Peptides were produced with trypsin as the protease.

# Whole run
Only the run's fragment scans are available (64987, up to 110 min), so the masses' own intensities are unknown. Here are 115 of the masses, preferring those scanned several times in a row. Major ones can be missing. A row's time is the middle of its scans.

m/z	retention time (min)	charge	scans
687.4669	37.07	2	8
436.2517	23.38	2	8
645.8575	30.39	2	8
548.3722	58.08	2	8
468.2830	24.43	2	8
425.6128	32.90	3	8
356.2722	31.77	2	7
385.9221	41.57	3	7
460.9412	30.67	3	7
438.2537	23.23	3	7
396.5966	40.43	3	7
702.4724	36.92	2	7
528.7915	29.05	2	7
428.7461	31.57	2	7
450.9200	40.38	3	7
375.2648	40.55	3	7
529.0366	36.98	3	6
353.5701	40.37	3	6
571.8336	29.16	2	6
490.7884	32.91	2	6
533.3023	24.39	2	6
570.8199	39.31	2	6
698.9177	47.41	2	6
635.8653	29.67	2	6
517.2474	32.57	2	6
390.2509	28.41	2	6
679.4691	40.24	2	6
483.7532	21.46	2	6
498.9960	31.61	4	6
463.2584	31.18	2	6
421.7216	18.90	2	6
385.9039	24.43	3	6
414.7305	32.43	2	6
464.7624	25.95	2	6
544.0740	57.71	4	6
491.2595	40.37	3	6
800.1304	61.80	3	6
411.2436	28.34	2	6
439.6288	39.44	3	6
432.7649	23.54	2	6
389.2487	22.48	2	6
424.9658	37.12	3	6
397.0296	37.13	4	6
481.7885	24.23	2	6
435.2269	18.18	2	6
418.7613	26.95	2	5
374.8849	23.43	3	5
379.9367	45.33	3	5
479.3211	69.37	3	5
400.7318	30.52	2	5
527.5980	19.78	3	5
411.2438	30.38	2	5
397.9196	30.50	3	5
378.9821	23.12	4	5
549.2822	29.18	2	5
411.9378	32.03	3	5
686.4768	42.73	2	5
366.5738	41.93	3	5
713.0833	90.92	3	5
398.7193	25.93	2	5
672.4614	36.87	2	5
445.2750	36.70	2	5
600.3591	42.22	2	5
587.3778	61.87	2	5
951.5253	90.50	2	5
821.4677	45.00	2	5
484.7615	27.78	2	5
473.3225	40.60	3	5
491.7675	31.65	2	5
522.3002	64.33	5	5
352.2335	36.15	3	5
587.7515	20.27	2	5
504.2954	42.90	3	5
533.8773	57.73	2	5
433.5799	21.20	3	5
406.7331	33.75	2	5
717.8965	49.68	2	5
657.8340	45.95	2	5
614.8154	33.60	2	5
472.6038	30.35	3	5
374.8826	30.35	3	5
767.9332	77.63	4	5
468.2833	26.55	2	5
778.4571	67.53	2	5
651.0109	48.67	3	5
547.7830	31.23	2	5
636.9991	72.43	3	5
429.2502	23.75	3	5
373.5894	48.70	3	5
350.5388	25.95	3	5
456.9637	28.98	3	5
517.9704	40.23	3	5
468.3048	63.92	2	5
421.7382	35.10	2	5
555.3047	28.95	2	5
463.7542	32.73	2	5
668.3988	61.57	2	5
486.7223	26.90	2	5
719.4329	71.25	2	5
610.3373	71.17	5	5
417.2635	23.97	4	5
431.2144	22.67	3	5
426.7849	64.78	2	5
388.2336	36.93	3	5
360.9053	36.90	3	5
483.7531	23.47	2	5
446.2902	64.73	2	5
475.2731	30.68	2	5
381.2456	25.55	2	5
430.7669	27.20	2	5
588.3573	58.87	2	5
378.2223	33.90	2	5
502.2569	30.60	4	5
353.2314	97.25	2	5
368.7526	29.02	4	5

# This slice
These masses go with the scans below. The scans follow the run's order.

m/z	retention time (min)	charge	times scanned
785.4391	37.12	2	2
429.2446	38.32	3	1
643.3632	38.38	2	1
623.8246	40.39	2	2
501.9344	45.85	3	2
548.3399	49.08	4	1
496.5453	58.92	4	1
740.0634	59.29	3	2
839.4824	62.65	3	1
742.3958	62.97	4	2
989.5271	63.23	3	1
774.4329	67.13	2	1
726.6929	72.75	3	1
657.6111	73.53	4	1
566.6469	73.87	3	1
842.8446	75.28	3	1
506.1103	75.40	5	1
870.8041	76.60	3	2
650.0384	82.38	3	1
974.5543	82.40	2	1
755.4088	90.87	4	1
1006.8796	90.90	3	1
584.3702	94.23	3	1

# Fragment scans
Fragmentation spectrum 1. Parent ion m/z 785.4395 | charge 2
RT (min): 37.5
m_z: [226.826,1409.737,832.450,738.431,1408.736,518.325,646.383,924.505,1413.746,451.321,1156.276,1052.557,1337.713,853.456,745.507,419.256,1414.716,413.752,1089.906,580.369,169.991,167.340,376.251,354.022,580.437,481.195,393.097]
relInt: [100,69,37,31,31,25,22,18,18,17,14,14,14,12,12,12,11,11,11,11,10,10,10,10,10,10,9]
Proposed peptides:
1. [TMTpro]-NVQAN[Deamidated]GTEK[TMTpro] [secure, 99%]
Peak assignments: y1 at 451.321 | y2 at 580.369 | y4 at 738.431 | y5 at 853.456 | y6 at 924.505 | y7 at 1052.557 | b1 at 419.256 | b2 at 518.325 | b3 at 646.383 | b5 at 832.450

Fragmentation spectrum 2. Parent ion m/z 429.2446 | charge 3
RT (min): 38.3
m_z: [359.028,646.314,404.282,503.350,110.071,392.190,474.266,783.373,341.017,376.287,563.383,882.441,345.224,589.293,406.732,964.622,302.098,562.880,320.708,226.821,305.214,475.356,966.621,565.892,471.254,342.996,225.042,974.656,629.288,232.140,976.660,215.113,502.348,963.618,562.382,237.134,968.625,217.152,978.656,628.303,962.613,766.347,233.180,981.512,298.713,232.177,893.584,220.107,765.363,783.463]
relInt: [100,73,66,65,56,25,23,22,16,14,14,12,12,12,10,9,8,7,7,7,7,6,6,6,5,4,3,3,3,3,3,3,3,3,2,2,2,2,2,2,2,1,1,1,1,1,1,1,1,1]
Proposed peptides:
1. [TMTpro]-VVHGDELGR [secure, 99%]
Peak assignments: y2 at 232.140 | y3 at 345.224 | y4 at 474.266 | y5 at 589.293 | y6 at 646.314 | y7 at 783.373 | y7²⁺ at 392.190 | y8 at 882.441 | b1 at 404.282 | b2 at 503.350 | b3²⁺ at 320.708 | b5²⁺ at 406.732 | b6²⁺ at 471.254 | y2-NH3 at 215.113 | y6-H2O at 628.303 | y6-NH3 at 629.288 | y7-H2O at 765.363 | y7-NH3 at 766.347 | a1 at 376.287 | a2 at 475.356 | internal-VH at 237.134 | internal-GDE at 302.098 | Imm-H at 110.071 | tag ion at 305.214

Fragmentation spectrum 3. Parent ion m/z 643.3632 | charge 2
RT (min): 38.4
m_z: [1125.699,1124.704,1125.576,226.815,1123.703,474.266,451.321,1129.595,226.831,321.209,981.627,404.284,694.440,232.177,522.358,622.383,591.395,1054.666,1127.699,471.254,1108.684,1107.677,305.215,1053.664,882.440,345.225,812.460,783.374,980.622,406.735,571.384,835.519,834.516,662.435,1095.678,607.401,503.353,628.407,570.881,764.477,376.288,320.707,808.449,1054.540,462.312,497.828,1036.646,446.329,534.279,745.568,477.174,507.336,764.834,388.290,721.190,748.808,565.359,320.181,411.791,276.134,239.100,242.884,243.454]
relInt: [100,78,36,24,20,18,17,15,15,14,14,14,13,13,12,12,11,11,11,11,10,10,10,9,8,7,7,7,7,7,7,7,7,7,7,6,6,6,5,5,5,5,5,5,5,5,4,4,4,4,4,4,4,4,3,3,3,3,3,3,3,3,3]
The same neutral mass as scan 2, in a different charge state and at about the same time. The peaks in common include scan 2's b1, b2, b5²⁺, b6²⁺, y3, y4, y7 and y8.
Proposed peptides:
1. [TMTpro]-VVHGDELGR [probable, 90%]
Peak assignments: y3 at 345.225 | y4 at 474.266 | y7 at 783.374 | y8 at 882.440 | b1 at 404.284 | b2 at 503.353 | b5 at 812.460 | b5²⁺ at 406.735 | b6²⁺ at 471.254 | a1 at 376.288 | tag ion at 305.215

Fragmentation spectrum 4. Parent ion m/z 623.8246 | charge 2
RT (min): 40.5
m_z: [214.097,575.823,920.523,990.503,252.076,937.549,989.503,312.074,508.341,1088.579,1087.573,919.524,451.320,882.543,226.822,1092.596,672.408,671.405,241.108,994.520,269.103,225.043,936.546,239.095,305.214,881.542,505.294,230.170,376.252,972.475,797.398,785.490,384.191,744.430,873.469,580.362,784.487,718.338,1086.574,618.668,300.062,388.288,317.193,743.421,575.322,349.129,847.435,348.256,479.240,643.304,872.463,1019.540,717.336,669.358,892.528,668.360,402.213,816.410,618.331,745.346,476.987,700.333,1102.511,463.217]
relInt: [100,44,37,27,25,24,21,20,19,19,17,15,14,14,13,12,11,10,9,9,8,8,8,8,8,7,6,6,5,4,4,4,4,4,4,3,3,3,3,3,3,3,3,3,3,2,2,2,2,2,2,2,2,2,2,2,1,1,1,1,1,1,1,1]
Proposed peptides: unassigned

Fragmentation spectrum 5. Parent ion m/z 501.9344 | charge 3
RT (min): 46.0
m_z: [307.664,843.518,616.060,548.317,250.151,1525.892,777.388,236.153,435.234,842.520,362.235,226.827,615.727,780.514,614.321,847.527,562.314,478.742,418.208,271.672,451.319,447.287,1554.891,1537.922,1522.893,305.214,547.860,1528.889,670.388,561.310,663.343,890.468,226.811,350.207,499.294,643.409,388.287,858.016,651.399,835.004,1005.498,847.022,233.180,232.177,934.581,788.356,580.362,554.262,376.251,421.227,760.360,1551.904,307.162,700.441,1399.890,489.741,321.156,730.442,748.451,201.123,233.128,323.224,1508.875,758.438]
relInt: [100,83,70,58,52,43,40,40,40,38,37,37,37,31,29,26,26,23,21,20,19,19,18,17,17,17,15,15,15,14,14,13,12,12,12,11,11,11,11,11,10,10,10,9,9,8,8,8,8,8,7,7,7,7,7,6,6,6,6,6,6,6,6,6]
Proposed peptides:
1. [TMTpro]-GHDINDLPYR [secure, 99%]
Peak assignments: y3 at 435.234 | y4 at 548.317 | y5 at 663.343 | y6 at 777.388 | y7 at 890.468 | y8 at 1005.498 | b1 at 362.235 | b2 at 499.294 | b2²⁺ at 250.151 | b3 at 614.321 | b3²⁺ at 307.664 | b5²⁺ at 421.227 | b6²⁺ at 478.742 | y2-NH3 at 321.156 | y3-NH3 at 418.208 | y6-NH3 at 760.360 | tag ion at 305.214

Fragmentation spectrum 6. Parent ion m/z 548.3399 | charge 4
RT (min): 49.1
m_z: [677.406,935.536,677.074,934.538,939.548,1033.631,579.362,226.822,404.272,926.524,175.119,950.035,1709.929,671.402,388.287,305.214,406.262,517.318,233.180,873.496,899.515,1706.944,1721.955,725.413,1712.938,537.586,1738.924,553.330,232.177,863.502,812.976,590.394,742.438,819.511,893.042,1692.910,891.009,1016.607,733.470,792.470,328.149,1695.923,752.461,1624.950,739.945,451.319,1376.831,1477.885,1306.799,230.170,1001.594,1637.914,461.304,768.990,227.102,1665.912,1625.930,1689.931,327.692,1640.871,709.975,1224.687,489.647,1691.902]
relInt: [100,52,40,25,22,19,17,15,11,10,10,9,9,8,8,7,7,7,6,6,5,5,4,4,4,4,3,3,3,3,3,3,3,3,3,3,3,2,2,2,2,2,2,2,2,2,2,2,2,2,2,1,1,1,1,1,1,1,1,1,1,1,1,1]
Proposed peptides:
1. [TMTpro]-TFTAK[TMTpro]PETVK[TMTpro]R [secure, 99%]
Peak assignments: y1 at 175.119 | y4²⁺ at 404.272 | y6 at 1033.631 | y6²⁺ at 517.318 | y7²⁺ at 733.470 | y8²⁺ at 768.990 | y9²⁺ at 819.511 | y10²⁺ at 893.042 | b1 at 406.262 | b2 at 553.330 | b4 at 725.413 | b5²⁺ at 579.362 | b9²⁺ at 792.470 | y2-NH3 at 590.394 | y6-NH3 at 1016.607 | tag ion at 305.214

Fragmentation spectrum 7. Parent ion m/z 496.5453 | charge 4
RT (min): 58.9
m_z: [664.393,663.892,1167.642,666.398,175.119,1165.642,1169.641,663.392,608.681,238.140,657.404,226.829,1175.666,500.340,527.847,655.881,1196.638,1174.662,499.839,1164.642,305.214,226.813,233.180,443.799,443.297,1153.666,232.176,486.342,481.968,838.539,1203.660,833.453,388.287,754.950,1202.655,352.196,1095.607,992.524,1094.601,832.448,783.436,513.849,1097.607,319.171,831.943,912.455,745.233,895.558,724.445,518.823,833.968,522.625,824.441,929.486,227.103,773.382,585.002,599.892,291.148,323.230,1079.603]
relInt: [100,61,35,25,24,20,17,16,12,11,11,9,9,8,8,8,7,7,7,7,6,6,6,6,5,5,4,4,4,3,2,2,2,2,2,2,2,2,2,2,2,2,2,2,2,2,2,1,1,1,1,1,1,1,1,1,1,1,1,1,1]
Proposed peptides:
1. [TMTpro]-LFGK[TMTpro]PEIDGSRR [probable, 90%]
Peak assignments: y1 at 175.119 | y4²⁺ at 238.140 | y6²⁺ at 352.196 | y8 at 929.486 | y11²⁺ at 783.436 | y11³⁺ at 522.625 | b4²⁺ at 527.847 | b8²⁺ at 754.950 | y8-NH3 at 912.455 | tag ion at 305.214

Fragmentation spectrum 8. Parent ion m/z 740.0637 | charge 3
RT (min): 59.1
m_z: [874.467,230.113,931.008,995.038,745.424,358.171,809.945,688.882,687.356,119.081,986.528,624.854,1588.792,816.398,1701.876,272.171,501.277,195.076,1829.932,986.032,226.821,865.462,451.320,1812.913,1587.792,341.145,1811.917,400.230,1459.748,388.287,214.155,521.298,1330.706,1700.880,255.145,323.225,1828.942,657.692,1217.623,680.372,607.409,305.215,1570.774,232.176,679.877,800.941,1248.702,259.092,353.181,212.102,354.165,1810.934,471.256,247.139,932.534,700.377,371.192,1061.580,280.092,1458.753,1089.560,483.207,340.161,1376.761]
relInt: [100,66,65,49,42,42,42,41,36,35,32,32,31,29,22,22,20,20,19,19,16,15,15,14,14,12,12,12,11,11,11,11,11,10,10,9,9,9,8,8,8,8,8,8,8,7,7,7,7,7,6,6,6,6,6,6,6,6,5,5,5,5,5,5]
Proposed peptides:
1. TQQIEELQK[TMTpro]EWTQPR [secure, 99%]
Peak assignments: y2 at 272.171 | y3 at 400.230 | y4 at 501.277 | y5 at 687.356 | y6 at 816.398 | y7 at 1248.702 | y7²⁺ at 624.854 | y8 at 1376.761 | y8²⁺ at 688.882 | y9²⁺ at 745.424 | y10²⁺ at 809.945 | y11²⁺ at 874.467 | y12²⁺ at 931.008 | y13²⁺ at 995.038 | b2 at 230.113 | b3 at 358.171 | b4 at 471.256 | y2-NH3 at 255.145 | y8-H2O²⁺ at 679.877 | y8-NH3²⁺ at 680.372 | y10-H2O²⁺ at 800.941 | y11-H2O²⁺ at 865.462 | y13-H2O²⁺ at 986.032 | y13-NH3²⁺ at 986.528 | b2-H2O at 212.102 | b3-H2O at 340.161 | b3-NH3 at 341.145 | b11-NH3 at 1700.880 | internal-EE at 259.092 | internal-QIE-H2O at 353.181 | internal-QIE at 371.192 | tag ion at 305.215

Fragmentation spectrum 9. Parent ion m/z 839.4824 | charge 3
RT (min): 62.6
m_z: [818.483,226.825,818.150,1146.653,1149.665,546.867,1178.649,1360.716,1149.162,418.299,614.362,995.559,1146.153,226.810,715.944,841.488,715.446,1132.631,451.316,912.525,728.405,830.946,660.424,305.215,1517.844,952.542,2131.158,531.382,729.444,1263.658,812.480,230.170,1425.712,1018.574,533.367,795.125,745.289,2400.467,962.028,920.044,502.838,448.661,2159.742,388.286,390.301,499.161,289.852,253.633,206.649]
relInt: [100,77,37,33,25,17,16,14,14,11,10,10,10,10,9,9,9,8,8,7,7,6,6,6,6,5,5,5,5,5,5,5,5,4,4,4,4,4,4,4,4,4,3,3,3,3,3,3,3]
Proposed peptides:
1. [TMTpro]-LIEK[TMTpro]PMHM[Oxidation]ALNPSVGVR [probable, 85%]
2. anything else [outside chance, 15%]
Peak assignments: y6 at 614.362 | y7 at 728.405 | y8 at 841.488 | y9 at 912.525 | b1 at 418.299 | b2 at 531.382 | b3 at 660.424 | b4²⁺ at 546.867 | b7²⁺ at 729.444 | y10-CH4SO at 995.559 | y12-CH4SO at 1263.658 | y13-CH4SO at 1360.716 | a1 at 390.301 | p-CH4SO³⁺ at 818.150 | tag ion at 305.215 | p-CH4SO³⁺ isotope at 818.483

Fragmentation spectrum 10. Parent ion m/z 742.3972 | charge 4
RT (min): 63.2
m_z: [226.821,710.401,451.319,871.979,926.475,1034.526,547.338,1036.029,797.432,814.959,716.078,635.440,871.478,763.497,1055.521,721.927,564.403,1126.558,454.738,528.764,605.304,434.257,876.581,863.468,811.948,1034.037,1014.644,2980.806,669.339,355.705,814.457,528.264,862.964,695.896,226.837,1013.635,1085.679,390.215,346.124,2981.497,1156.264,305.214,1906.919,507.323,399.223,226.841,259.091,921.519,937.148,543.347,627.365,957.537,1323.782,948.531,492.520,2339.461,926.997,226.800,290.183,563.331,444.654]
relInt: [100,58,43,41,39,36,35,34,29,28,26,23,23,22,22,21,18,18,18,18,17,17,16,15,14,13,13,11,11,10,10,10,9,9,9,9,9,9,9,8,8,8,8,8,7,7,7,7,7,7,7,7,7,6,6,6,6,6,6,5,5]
Proposed peptides:
1. [TMTpro]-ELYSEEAVNGETQQAHLQAIK[TMTpro] [secure, 99%]
Peak assignments: y1 at 451.319 | y2 at 564.403 | y3 at 635.440 | y4 at 763.497 | y5 at 876.581 | y6 at 1013.635 | y6²⁺ at 507.323 | y12²⁺ at 814.457 | y13²⁺ at 871.478 | b1 at 434.257 | b2 at 547.338 | b3 at 710.401 | b4 at 797.432 | b5 at 926.475 | b6 at 1055.521 | b7 at 1126.558 | y13-NH3²⁺ at 862.964 | internal-SEE at 346.124 | tag ion at 305.214 | y13-NH3²⁺ isotope at 863.468 | y13²⁺ isotope at 871.979

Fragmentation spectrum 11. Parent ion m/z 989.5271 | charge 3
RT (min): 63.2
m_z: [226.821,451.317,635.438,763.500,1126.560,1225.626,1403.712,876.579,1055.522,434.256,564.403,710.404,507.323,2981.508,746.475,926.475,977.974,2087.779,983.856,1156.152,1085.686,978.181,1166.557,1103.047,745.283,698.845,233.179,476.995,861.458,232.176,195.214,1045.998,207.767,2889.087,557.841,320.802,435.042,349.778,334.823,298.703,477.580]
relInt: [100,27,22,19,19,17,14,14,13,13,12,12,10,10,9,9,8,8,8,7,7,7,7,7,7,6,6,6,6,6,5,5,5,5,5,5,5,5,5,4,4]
Same neutral mass as scan 10, at another charge and at about the same time. Shared peaks include scan 10's b6, b7, y1, y2, y3, y4, y5 and y6²⁺.
Proposed peptides:
1. [TMTpro]-ELYSEEAVNGETQQAHLQAIK[TMTpro] [secure, 99%]
Peak assignments: y1 at 451.317 | y2 at 564.403 | y3 at 635.438 | y4 at 763.500 | y5 at 876.579 | y6²⁺ at 507.323 | b1 at 434.256 | b3 at 710.404 | b5 at 926.475 | b6 at 1055.522 | b7 at 1126.560 | b8 at 1225.626 | b16²⁺ at 1045.998 | b18²⁺ at 1166.557 | y4-NH3 at 746.475 | p-NH3³⁺ at 983.856

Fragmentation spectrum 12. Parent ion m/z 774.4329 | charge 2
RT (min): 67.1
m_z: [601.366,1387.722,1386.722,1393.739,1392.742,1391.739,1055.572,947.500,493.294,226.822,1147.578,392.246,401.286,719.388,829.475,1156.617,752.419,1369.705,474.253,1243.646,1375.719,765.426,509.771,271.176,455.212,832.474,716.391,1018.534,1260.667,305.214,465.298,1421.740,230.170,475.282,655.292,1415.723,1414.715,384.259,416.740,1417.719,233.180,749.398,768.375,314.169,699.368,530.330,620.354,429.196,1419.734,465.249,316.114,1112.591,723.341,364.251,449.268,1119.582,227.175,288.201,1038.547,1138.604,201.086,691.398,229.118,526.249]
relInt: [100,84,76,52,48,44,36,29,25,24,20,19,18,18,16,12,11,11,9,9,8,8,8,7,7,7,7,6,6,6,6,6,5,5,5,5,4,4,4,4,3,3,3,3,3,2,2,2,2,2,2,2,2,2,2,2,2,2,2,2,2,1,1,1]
Proposed peptides:
1. [TMTpro]-STPELDAEILR [secure, 99%]
Peak assignments: y2 at 288.201 | y3 at 401.286 | y4 at 530.330 | y5 at 601.366 | y6 at 716.391 | y7 at 829.475 | y9 at 1055.572 | y10 at 1156.617 | b1 at 392.246 | b2 at 493.294 | b4 at 719.388 | b5 at 832.474 | b6 at 947.500 | b7 at 1018.534 | b8 at 1147.578 | b9 at 1260.667 | y2-NH3 at 271.176 | y3-NH3 at 384.259 | y6-NH3 at 699.368 | y9-NH3 at 1038.547 | y10-H2O at 1138.604 | b2-H2O at 475.282 | a1 at 364.251 | a2 at 465.298 | a4 at 691.398 | a8 at 1119.582 | p-H2O²⁺ at 765.426 | internal-AE at 201.086 | internal-IL at 227.175 | internal-LD at 229.118 | internal-AEI at 314.169 | internal-DAE at 316.114 | internal-ELDA at 429.196 | internal-PELD at 455.212 | internal-PELDA at 526.249 | internal-PELDAE at 655.292 | tag ion at 305.214

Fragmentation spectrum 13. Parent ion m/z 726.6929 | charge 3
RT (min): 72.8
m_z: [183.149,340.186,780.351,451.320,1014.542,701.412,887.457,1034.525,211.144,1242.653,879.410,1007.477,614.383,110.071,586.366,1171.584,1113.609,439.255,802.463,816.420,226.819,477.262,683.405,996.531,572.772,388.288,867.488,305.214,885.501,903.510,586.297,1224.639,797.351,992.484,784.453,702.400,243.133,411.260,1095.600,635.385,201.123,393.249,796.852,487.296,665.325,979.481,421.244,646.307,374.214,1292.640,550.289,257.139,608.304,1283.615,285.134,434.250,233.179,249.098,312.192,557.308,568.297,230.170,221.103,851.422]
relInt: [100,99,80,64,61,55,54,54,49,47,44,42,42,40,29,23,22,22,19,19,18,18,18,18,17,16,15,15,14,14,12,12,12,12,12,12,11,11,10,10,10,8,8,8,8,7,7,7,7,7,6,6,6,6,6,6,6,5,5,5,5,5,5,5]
Proposed peptides:
1. [TMTpro]-GDMGDVQHFADDVIAQR [secure, 99%]
Peak assignments: y3 at 374.214 | y4 at 487.296 | y5 at 586.366 | y7 at 816.420 | y8 at 887.457 | y9 at 1034.525 | y10 at 1171.584 | y10²⁺ at 586.297 | b2 at 477.262 | b3 at 608.304 | b4 at 665.325 | b5 at 780.351 | b7 at 1007.477 | b8²⁺ at 572.772 | b9²⁺ at 646.307 | b12²⁺ at 796.852 | a7 at 979.481 | Imm-H at 110.071 | tag ion at 305.214 | b12²⁺ isotope at 797.351

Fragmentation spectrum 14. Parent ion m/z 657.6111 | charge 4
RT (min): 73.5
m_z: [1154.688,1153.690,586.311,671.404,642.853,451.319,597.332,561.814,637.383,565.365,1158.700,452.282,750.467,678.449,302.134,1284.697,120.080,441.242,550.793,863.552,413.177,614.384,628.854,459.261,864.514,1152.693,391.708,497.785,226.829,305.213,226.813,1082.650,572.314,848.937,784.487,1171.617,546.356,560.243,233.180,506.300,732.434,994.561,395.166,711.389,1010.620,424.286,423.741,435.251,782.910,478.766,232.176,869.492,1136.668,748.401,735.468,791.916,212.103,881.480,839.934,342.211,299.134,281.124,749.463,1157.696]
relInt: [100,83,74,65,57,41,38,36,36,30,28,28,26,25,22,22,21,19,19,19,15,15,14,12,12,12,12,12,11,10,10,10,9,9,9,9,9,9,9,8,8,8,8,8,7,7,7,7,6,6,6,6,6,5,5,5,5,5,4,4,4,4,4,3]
Proposed peptides:
1. [TMTpro]-QIWHSSGAIPGGSNFIGYK[TMTpro] [secure, 99%]
Peak assignments: y1 at 451.319 | y2 at 614.384 | y3 at 671.404 | y4 at 784.487 | b2 at 546.356 | b3 at 732.434 | b4 at 869.492 | b4²⁺ at 435.251 | b5²⁺ at 478.766 | b7²⁺ at 550.793 | b8 at 1171.617 | b8²⁺ at 586.311 | b9 at 1284.697 | b9²⁺ at 642.853 | b12²⁺ at 748.401 | b13²⁺ at 791.916 | b14²⁺ at 848.937 | b13-H2O²⁺ at 782.910 | b14-H2O²⁺ at 839.934 | internal-PGG at 212.103 | internal-PGGS at 299.134 | internal-PGGSN at 413.177 | internal-PGGSNF at 560.243 | Imm-F at 120.080 | tag ion at 305.213

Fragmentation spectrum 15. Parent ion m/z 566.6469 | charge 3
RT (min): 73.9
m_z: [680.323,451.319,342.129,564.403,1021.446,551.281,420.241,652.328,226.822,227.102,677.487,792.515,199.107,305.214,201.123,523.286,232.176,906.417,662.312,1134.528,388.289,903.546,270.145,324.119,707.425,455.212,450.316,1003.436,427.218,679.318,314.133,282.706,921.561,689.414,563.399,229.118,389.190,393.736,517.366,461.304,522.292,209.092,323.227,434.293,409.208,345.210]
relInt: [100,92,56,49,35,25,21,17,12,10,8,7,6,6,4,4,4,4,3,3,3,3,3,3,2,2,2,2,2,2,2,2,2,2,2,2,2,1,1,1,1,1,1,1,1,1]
Proposed peptides:
1. [TMTpro]-DMEPEDLLK[TMTpro] [secure, 99%]
Peak assignments: y1 at 451.319 | y2 at 564.403 | y2²⁺ at 282.706 | y3 at 677.487 | y4 at 792.515 | y5 at 921.561 | b1 at 420.241 | b2 at 551.281 | b3 at 680.323 | b5 at 906.417 | b6 at 1021.446 | b7 at 1134.528 | y1-NH3 at 434.293 | y5-H2O at 903.546 | b3-H2O at 662.312 | b6-H2O at 1003.436 | a2 at 523.286 | a3 at 652.328 | internal-EP-CO at 199.107 | internal-DL-CO at 201.123 | internal-EP-H2O at 209.092 | internal-EP at 227.102 | internal-DL at 229.118 | internal-PED-H2O at 324.119 | internal-PED at 342.129 | internal-PEDL at 455.212 | tag ion at 305.214

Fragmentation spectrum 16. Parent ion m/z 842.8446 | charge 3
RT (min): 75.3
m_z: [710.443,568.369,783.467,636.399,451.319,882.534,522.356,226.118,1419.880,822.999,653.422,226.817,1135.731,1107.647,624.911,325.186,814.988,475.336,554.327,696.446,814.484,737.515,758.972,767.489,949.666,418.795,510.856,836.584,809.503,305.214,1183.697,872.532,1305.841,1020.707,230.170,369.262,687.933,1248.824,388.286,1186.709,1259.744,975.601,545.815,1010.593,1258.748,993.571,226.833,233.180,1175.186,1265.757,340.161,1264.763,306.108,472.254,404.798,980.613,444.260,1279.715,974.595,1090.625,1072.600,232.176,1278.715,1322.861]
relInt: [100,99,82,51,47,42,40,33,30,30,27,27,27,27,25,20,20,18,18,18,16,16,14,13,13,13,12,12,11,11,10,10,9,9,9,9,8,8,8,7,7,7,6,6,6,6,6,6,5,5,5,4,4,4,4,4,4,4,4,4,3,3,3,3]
Proposed peptides:
1. [TMTpro]-K[TMTpro]VLADIGNPQVFNAK[TMTpro] [secure, 99%]
Peak assignments: y1 at 451.319 | y2 at 522.356 | y3 at 636.399 | y4 at 783.467 | y5 at 882.534 | y6 at 1010.593 | y7 at 1107.647 | y7²⁺ at 554.327 | y9 at 1278.715 | b1 at 737.515 | b1²⁺ at 369.262 | b2 at 836.584 | b2²⁺ at 418.795 | b3 at 949.666 | b3²⁺ at 475.336 | b4 at 1020.707 | b4²⁺ at 510.856 | b5 at 1135.731 | b5²⁺ at 568.369 | b6 at 1248.824 | b6²⁺ at 624.911 | b7 at 1305.841 | b7²⁺ at 653.422 | b8 at 1419.880 | b8²⁺ at 710.443 | b9²⁺ at 758.972 | b10²⁺ at 822.999 | b11²⁺ at 872.532 | y6-NH3 at 993.571 | y7-NH3 at 1090.625 | y7-NH3²⁺ at 545.815 | b10-NH3²⁺ at 814.484 | internal-PQ at 226.118 | internal-PQV at 325.186 | internal-NPQ at 340.161 | internal-PQVF at 472.254 | tag ion at 305.214 | b10-NH3²⁺ isotope at 814.988 | y9 isotope at 1279.715

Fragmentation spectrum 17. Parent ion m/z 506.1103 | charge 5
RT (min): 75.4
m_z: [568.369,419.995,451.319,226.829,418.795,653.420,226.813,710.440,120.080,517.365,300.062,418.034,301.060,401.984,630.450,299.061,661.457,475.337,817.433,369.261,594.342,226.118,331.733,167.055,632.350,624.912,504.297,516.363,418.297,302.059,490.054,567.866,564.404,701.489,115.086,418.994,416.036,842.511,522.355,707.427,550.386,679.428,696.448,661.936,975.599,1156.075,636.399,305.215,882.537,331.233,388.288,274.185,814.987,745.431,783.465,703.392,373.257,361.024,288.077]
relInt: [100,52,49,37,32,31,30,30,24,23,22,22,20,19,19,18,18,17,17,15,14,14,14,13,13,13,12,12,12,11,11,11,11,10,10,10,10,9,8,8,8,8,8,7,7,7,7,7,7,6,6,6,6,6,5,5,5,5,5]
Same neutral mass as scan 16, in a different charge state and at about the same time. Shared peaks include that scan's b6²⁺, b7²⁺, b8²⁺, y1, y2, y3, y4 and y5.
Proposed peptides:
1. [TMTpro]-K[TMTpro]VLADIGNPQVFNAK[TMTpro] [secure, 99%]
Peak assignments: y1 at 451.319 | y2 at 522.355 | y3 at 636.399 | y4 at 783.465 | y5 at 882.537 | b1²⁺ at 369.261 | b2²⁺ at 418.795 | b3²⁺ at 475.337 | b5²⁺ at 568.369 | b6²⁺ at 624.912 | b7²⁺ at 653.420 | b8²⁺ at 710.440 | Imm-F at 120.080 | tag ion at 305.215
Looks chimeric with: [TMTpro]-LVLANAQMVVR, 3+, precursor 506.64. Ions: y2 at 274.185 | y3 at 373.257 | y4 at 504.297 | b2 at 517.365 | b3 at 630.450 | y5 at 632.350 | b4 at 701.489 | y6 at 703.392 | y7 at 817.433

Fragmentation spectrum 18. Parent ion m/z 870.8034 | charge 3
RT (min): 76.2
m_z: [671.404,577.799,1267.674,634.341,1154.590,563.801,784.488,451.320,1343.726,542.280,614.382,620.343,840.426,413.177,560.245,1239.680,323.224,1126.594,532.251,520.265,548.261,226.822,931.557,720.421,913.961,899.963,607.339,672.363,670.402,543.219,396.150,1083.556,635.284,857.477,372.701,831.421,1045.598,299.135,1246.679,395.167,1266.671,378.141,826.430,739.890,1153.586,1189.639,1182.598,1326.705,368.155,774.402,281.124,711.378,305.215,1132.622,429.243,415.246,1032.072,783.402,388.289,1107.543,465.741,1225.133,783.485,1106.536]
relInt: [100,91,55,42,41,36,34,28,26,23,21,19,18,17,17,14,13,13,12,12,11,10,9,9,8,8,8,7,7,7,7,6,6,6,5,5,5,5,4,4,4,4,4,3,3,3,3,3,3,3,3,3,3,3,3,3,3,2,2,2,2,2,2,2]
Relative to scan 14, the neutral mass is about 17.03 Da lighter. Shared peaks include that scan's y1, y2, y3 and y4. Shifted by that mass, divided by the ion's charge: that scan's b7²⁺ to 542.280, b8 to 1154.590, b8²⁺ to 577.799, b9 to 1267.674, b9²⁺ to 634.341.
Proposed peptides:
1. [TMTpro]-Q[Ammonia-loss]IWHSSGAIPGGSNFIGYK[TMTpro] [favoured, 65%]
2. anything else [outside chance, 35%]
Peak assignments: y1 at 451.320 | y2 at 614.382 | y3 at 671.404 | y4 at 784.488 | y5 at 931.557 | y6 at 1045.598 | y7 at 1132.622 | y9 at 1246.679 | y10 at 1343.726 | y10²⁺ at 672.363 | b7 at 1083.556 | b7²⁺ at 542.280 | b8 at 1154.590 | b8²⁺ at 577.799 | b9 at 1267.674 | b9²⁺ at 634.341 | b11²⁺ at 711.378 | b12²⁺ at 739.890 | b13²⁺ at 783.402 | b14²⁺ at 840.426 | b15²⁺ at 913.961 | y10-NH3 at 1326.705 | b13-H2O²⁺ at 774.402 | b14-H2O²⁺ at 831.421 | a8 at 1126.594 | a9 at 1239.680 | internal-PGGS at 299.135 | internal-PGGSN at 413.177 | internal-PGGSNF at 560.245 | tag ion at 305.215

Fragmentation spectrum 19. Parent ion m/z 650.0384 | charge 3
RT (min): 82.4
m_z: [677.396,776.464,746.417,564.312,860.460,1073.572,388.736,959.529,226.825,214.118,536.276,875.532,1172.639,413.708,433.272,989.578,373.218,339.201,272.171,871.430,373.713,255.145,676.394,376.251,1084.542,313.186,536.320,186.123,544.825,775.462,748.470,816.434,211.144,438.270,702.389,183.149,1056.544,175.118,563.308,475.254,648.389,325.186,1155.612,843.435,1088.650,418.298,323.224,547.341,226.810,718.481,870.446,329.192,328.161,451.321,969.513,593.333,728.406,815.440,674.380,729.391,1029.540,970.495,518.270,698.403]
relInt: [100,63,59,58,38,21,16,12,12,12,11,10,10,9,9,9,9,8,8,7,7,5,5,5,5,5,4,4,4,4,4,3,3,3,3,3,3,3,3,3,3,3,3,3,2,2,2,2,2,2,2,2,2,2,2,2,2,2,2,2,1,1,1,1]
Proposed peptides:
1. [TMTpro]-AGMIVVNVNPLYTPR [secure, 99%]
Peak assignments: y1 at 175.118 | y2 at 272.171 | y3 at 373.218 | y4 at 536.276 | y5²⁺ at 325.186 | y6 at 746.417 | y6²⁺ at 373.713 | y7 at 860.460 | y8 at 959.529 | y9 at 1073.572 | y10 at 1172.639 | b1 at 376.251 | b2 at 433.272 | b3 at 564.312 | b4 at 677.396 | b5 at 776.464 | b6 at 875.532 | b7 at 989.578 | b8 at 1088.650 | y2-NH3 at 255.145 | y4-H2O at 518.270 | y6-H2O at 728.406 | y6-NH3 at 729.391 | y7-NH3 at 843.435 | y9-NH3 at 1056.544 | y10-NH3 at 1155.612 | a3 at 536.320 | a5 at 748.470 | internal-PL-CO at 183.149 | internal-VN-CO at 186.123 | internal-PL at 211.144 | internal-VN at 214.118 | internal-VVN at 313.186 | internal-NVN at 328.161 | internal-PLYT at 475.254

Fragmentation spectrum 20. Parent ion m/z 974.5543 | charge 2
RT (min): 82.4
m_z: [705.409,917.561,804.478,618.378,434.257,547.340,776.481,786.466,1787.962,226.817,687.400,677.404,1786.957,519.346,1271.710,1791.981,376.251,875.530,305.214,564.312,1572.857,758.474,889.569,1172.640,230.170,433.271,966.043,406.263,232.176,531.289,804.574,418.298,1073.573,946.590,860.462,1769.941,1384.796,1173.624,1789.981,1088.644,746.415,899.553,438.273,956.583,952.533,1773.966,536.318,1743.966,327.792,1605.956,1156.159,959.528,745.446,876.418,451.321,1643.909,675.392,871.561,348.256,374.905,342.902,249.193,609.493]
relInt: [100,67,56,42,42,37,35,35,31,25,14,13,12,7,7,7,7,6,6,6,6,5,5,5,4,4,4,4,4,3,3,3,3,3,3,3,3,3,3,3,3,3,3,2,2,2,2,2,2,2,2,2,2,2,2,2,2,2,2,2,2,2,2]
Same neutral mass as scan 19, at another charge and at about the same time. Recurring here: that scan's b4, b6, b8, y6, y7, y8, y9 and y10.
Proposed peptides:
1. [TMTpro]-AGMIVVNVNPLYTPR [secure, 99%]
Peak assignments: y6 at 746.415 | y7 at 860.462 | y8 at 959.528 | y9 at 1073.573 | y10 at 1172.640 | y11 at 1271.710 | y12 at 1384.796 | y14 at 1572.857 | b1 at 376.251 | b2 at 433.271 | b3 at 564.312 | b4 at 677.404 | b6 at 875.530 | b8 at 1088.644 | a1 at 348.256 | a3 at 536.318 | p-NH3²⁺ at 966.043 | tag ion at 305.214

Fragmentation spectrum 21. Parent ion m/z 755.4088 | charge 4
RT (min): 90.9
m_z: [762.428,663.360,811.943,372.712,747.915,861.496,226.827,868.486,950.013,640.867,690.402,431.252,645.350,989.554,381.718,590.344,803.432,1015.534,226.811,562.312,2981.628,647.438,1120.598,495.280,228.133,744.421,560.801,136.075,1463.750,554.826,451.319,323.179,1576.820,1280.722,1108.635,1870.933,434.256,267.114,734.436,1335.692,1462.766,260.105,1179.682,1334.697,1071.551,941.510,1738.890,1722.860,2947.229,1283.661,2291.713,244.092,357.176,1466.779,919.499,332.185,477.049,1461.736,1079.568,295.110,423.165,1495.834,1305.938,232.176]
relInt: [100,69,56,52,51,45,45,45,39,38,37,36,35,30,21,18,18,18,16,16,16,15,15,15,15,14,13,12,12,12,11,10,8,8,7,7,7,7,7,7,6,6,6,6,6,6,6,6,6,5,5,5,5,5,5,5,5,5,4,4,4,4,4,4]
Proposed peptides:
1. [TMTpro]-EGATVVQMYLQDVTASMSRPVK[TMTpro] [secure, 99%]
Peak assignments: y1 at 451.319 | y3 at 647.438 | y7 at 1108.635 | y7²⁺ at 554.826 | y8 at 1179.682 | y8²⁺ at 590.344 | y9 at 1280.722 | y9²⁺ at 640.867 | y10²⁺ at 690.402 | y11²⁺ at 747.915 | y12²⁺ at 811.943 | y13²⁺ at 868.486 | y14²⁺ at 950.013 | y15²⁺ at 1015.534 | y16²⁺ at 1079.568 | b1 at 434.256 | b3 at 562.312 | b4 at 663.360 | b5 at 762.428 | b6 at 861.496 | b7 at 989.554 | b8 at 1120.598 | b9 at 1283.661 | b13 at 1738.890 | y12-NH3²⁺ at 803.432 | y14-NH3²⁺ at 941.510 | b4-H2O at 645.350 | b5-H2O at 744.421 | a5 at 734.436 | internal-VQ at 228.133 | internal-QD at 244.092 | internal-QM at 260.105 | internal-MY-CO at 267.114 | internal-MY at 295.110 | internal-LQD at 357.176 | internal-QMY at 423.165 | Imm-Y at 136.075

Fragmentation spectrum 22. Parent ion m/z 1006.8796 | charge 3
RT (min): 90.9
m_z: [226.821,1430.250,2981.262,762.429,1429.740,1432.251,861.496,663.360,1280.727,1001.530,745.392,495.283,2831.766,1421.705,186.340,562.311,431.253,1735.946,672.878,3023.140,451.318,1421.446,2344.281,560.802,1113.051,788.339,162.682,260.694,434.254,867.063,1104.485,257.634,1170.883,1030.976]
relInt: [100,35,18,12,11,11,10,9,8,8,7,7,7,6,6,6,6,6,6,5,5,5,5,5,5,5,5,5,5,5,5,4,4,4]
The same neutral mass as scan 21, at another charge and at about the same time. Recurring here: scan 21's b1, b3, b4, b5, b6, y1 and y9.
Proposed peptides:
1. [TMTpro]-EGATVVQMYLQDVTASMSRPVK[TMTpro] [probable, 90%]
Peak assignments: y1 at 451.318 | y9 at 1280.727 | y13 at 1735.946 | b1 at 434.254 | b3 at 562.311 | b4 at 663.360 | b5 at 762.429 | b6 at 861.496

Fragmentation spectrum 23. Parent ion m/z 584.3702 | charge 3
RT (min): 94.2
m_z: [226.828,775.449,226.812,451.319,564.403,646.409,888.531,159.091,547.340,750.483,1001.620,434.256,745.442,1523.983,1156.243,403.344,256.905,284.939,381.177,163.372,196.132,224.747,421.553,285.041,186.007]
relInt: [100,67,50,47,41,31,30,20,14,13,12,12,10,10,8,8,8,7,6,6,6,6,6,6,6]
Proposed peptides:
1. [TMTpro]-ELVELLWLK[TMTpro] [secure, 99%]
Peak assignments: y1 at 451.319 | y2 at 564.403 | y3 at 750.483 | b1 at 434.256 | b2 at 547.340 | b3 at 646.409 | b4 at 775.449 | b5 at 888.531 | b6 at 1001.620 | Imm-W at 159.091

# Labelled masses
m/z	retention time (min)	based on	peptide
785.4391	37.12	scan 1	[TMTpro]-NVQAN[Deamidated]GTEK[TMTpro]
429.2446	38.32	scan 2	[TMTpro]-VVHGDELGR
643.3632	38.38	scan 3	[TMTpro]-VVHGDELGR
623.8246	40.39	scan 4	unassigned
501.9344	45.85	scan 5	[TMTpro]-GHDINDLPYR
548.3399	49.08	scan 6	[TMTpro]-TFTAK[TMTpro]PETVK[TMTpro]R
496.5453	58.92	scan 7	[TMTpro]-LFGK[TMTpro]PEIDGSRR
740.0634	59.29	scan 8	TQQIEELQK[TMTpro]EWTQPR
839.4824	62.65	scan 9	[TMTpro]-LIEK[TMTpro]PMHM[Oxidation]ALNPSVGVR
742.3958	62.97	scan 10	[TMTpro]-ELYSEEAVNGETQQAHLQAIK[TMTpro]
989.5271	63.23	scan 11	[TMTpro]-ELYSEEAVNGETQQAHLQAIK[TMTpro]
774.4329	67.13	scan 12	[TMTpro]-STPELDAEILR
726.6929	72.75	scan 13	[TMTpro]-GDMGDVQHFADDVIAQR
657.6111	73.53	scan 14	[TMTpro]-QIWHSSGAIPGGSNFIGYK[TMTpro]
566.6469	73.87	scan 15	[TMTpro]-DMEPEDLLK[TMTpro]
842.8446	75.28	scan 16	[TMTpro]-K[TMTpro]VLADIGNPQVFNAK[TMTpro]
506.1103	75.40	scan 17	[TMTpro]-K[TMTpro]VLADIGNPQVFNAK[TMTpro]
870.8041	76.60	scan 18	[TMTpro]-Q[Ammonia-loss]IWHSSGAIPGGSNFIGYK[TMTpro] (uncertain)
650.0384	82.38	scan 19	[TMTpro]-AGMIVVNVNPLYTPR
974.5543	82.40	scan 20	[TMTpro]-AGMIVVNVNPLYTPR
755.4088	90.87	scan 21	[TMTpro]-EGATVVQMYLQDVTASMSRPVK[TMTpro]
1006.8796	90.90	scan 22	[TMTpro]-EGATVVQMYLQDVTASMSRPVK[TMTpro]
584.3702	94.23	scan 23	[TMTpro]-ELVELLWLK[TMTpro]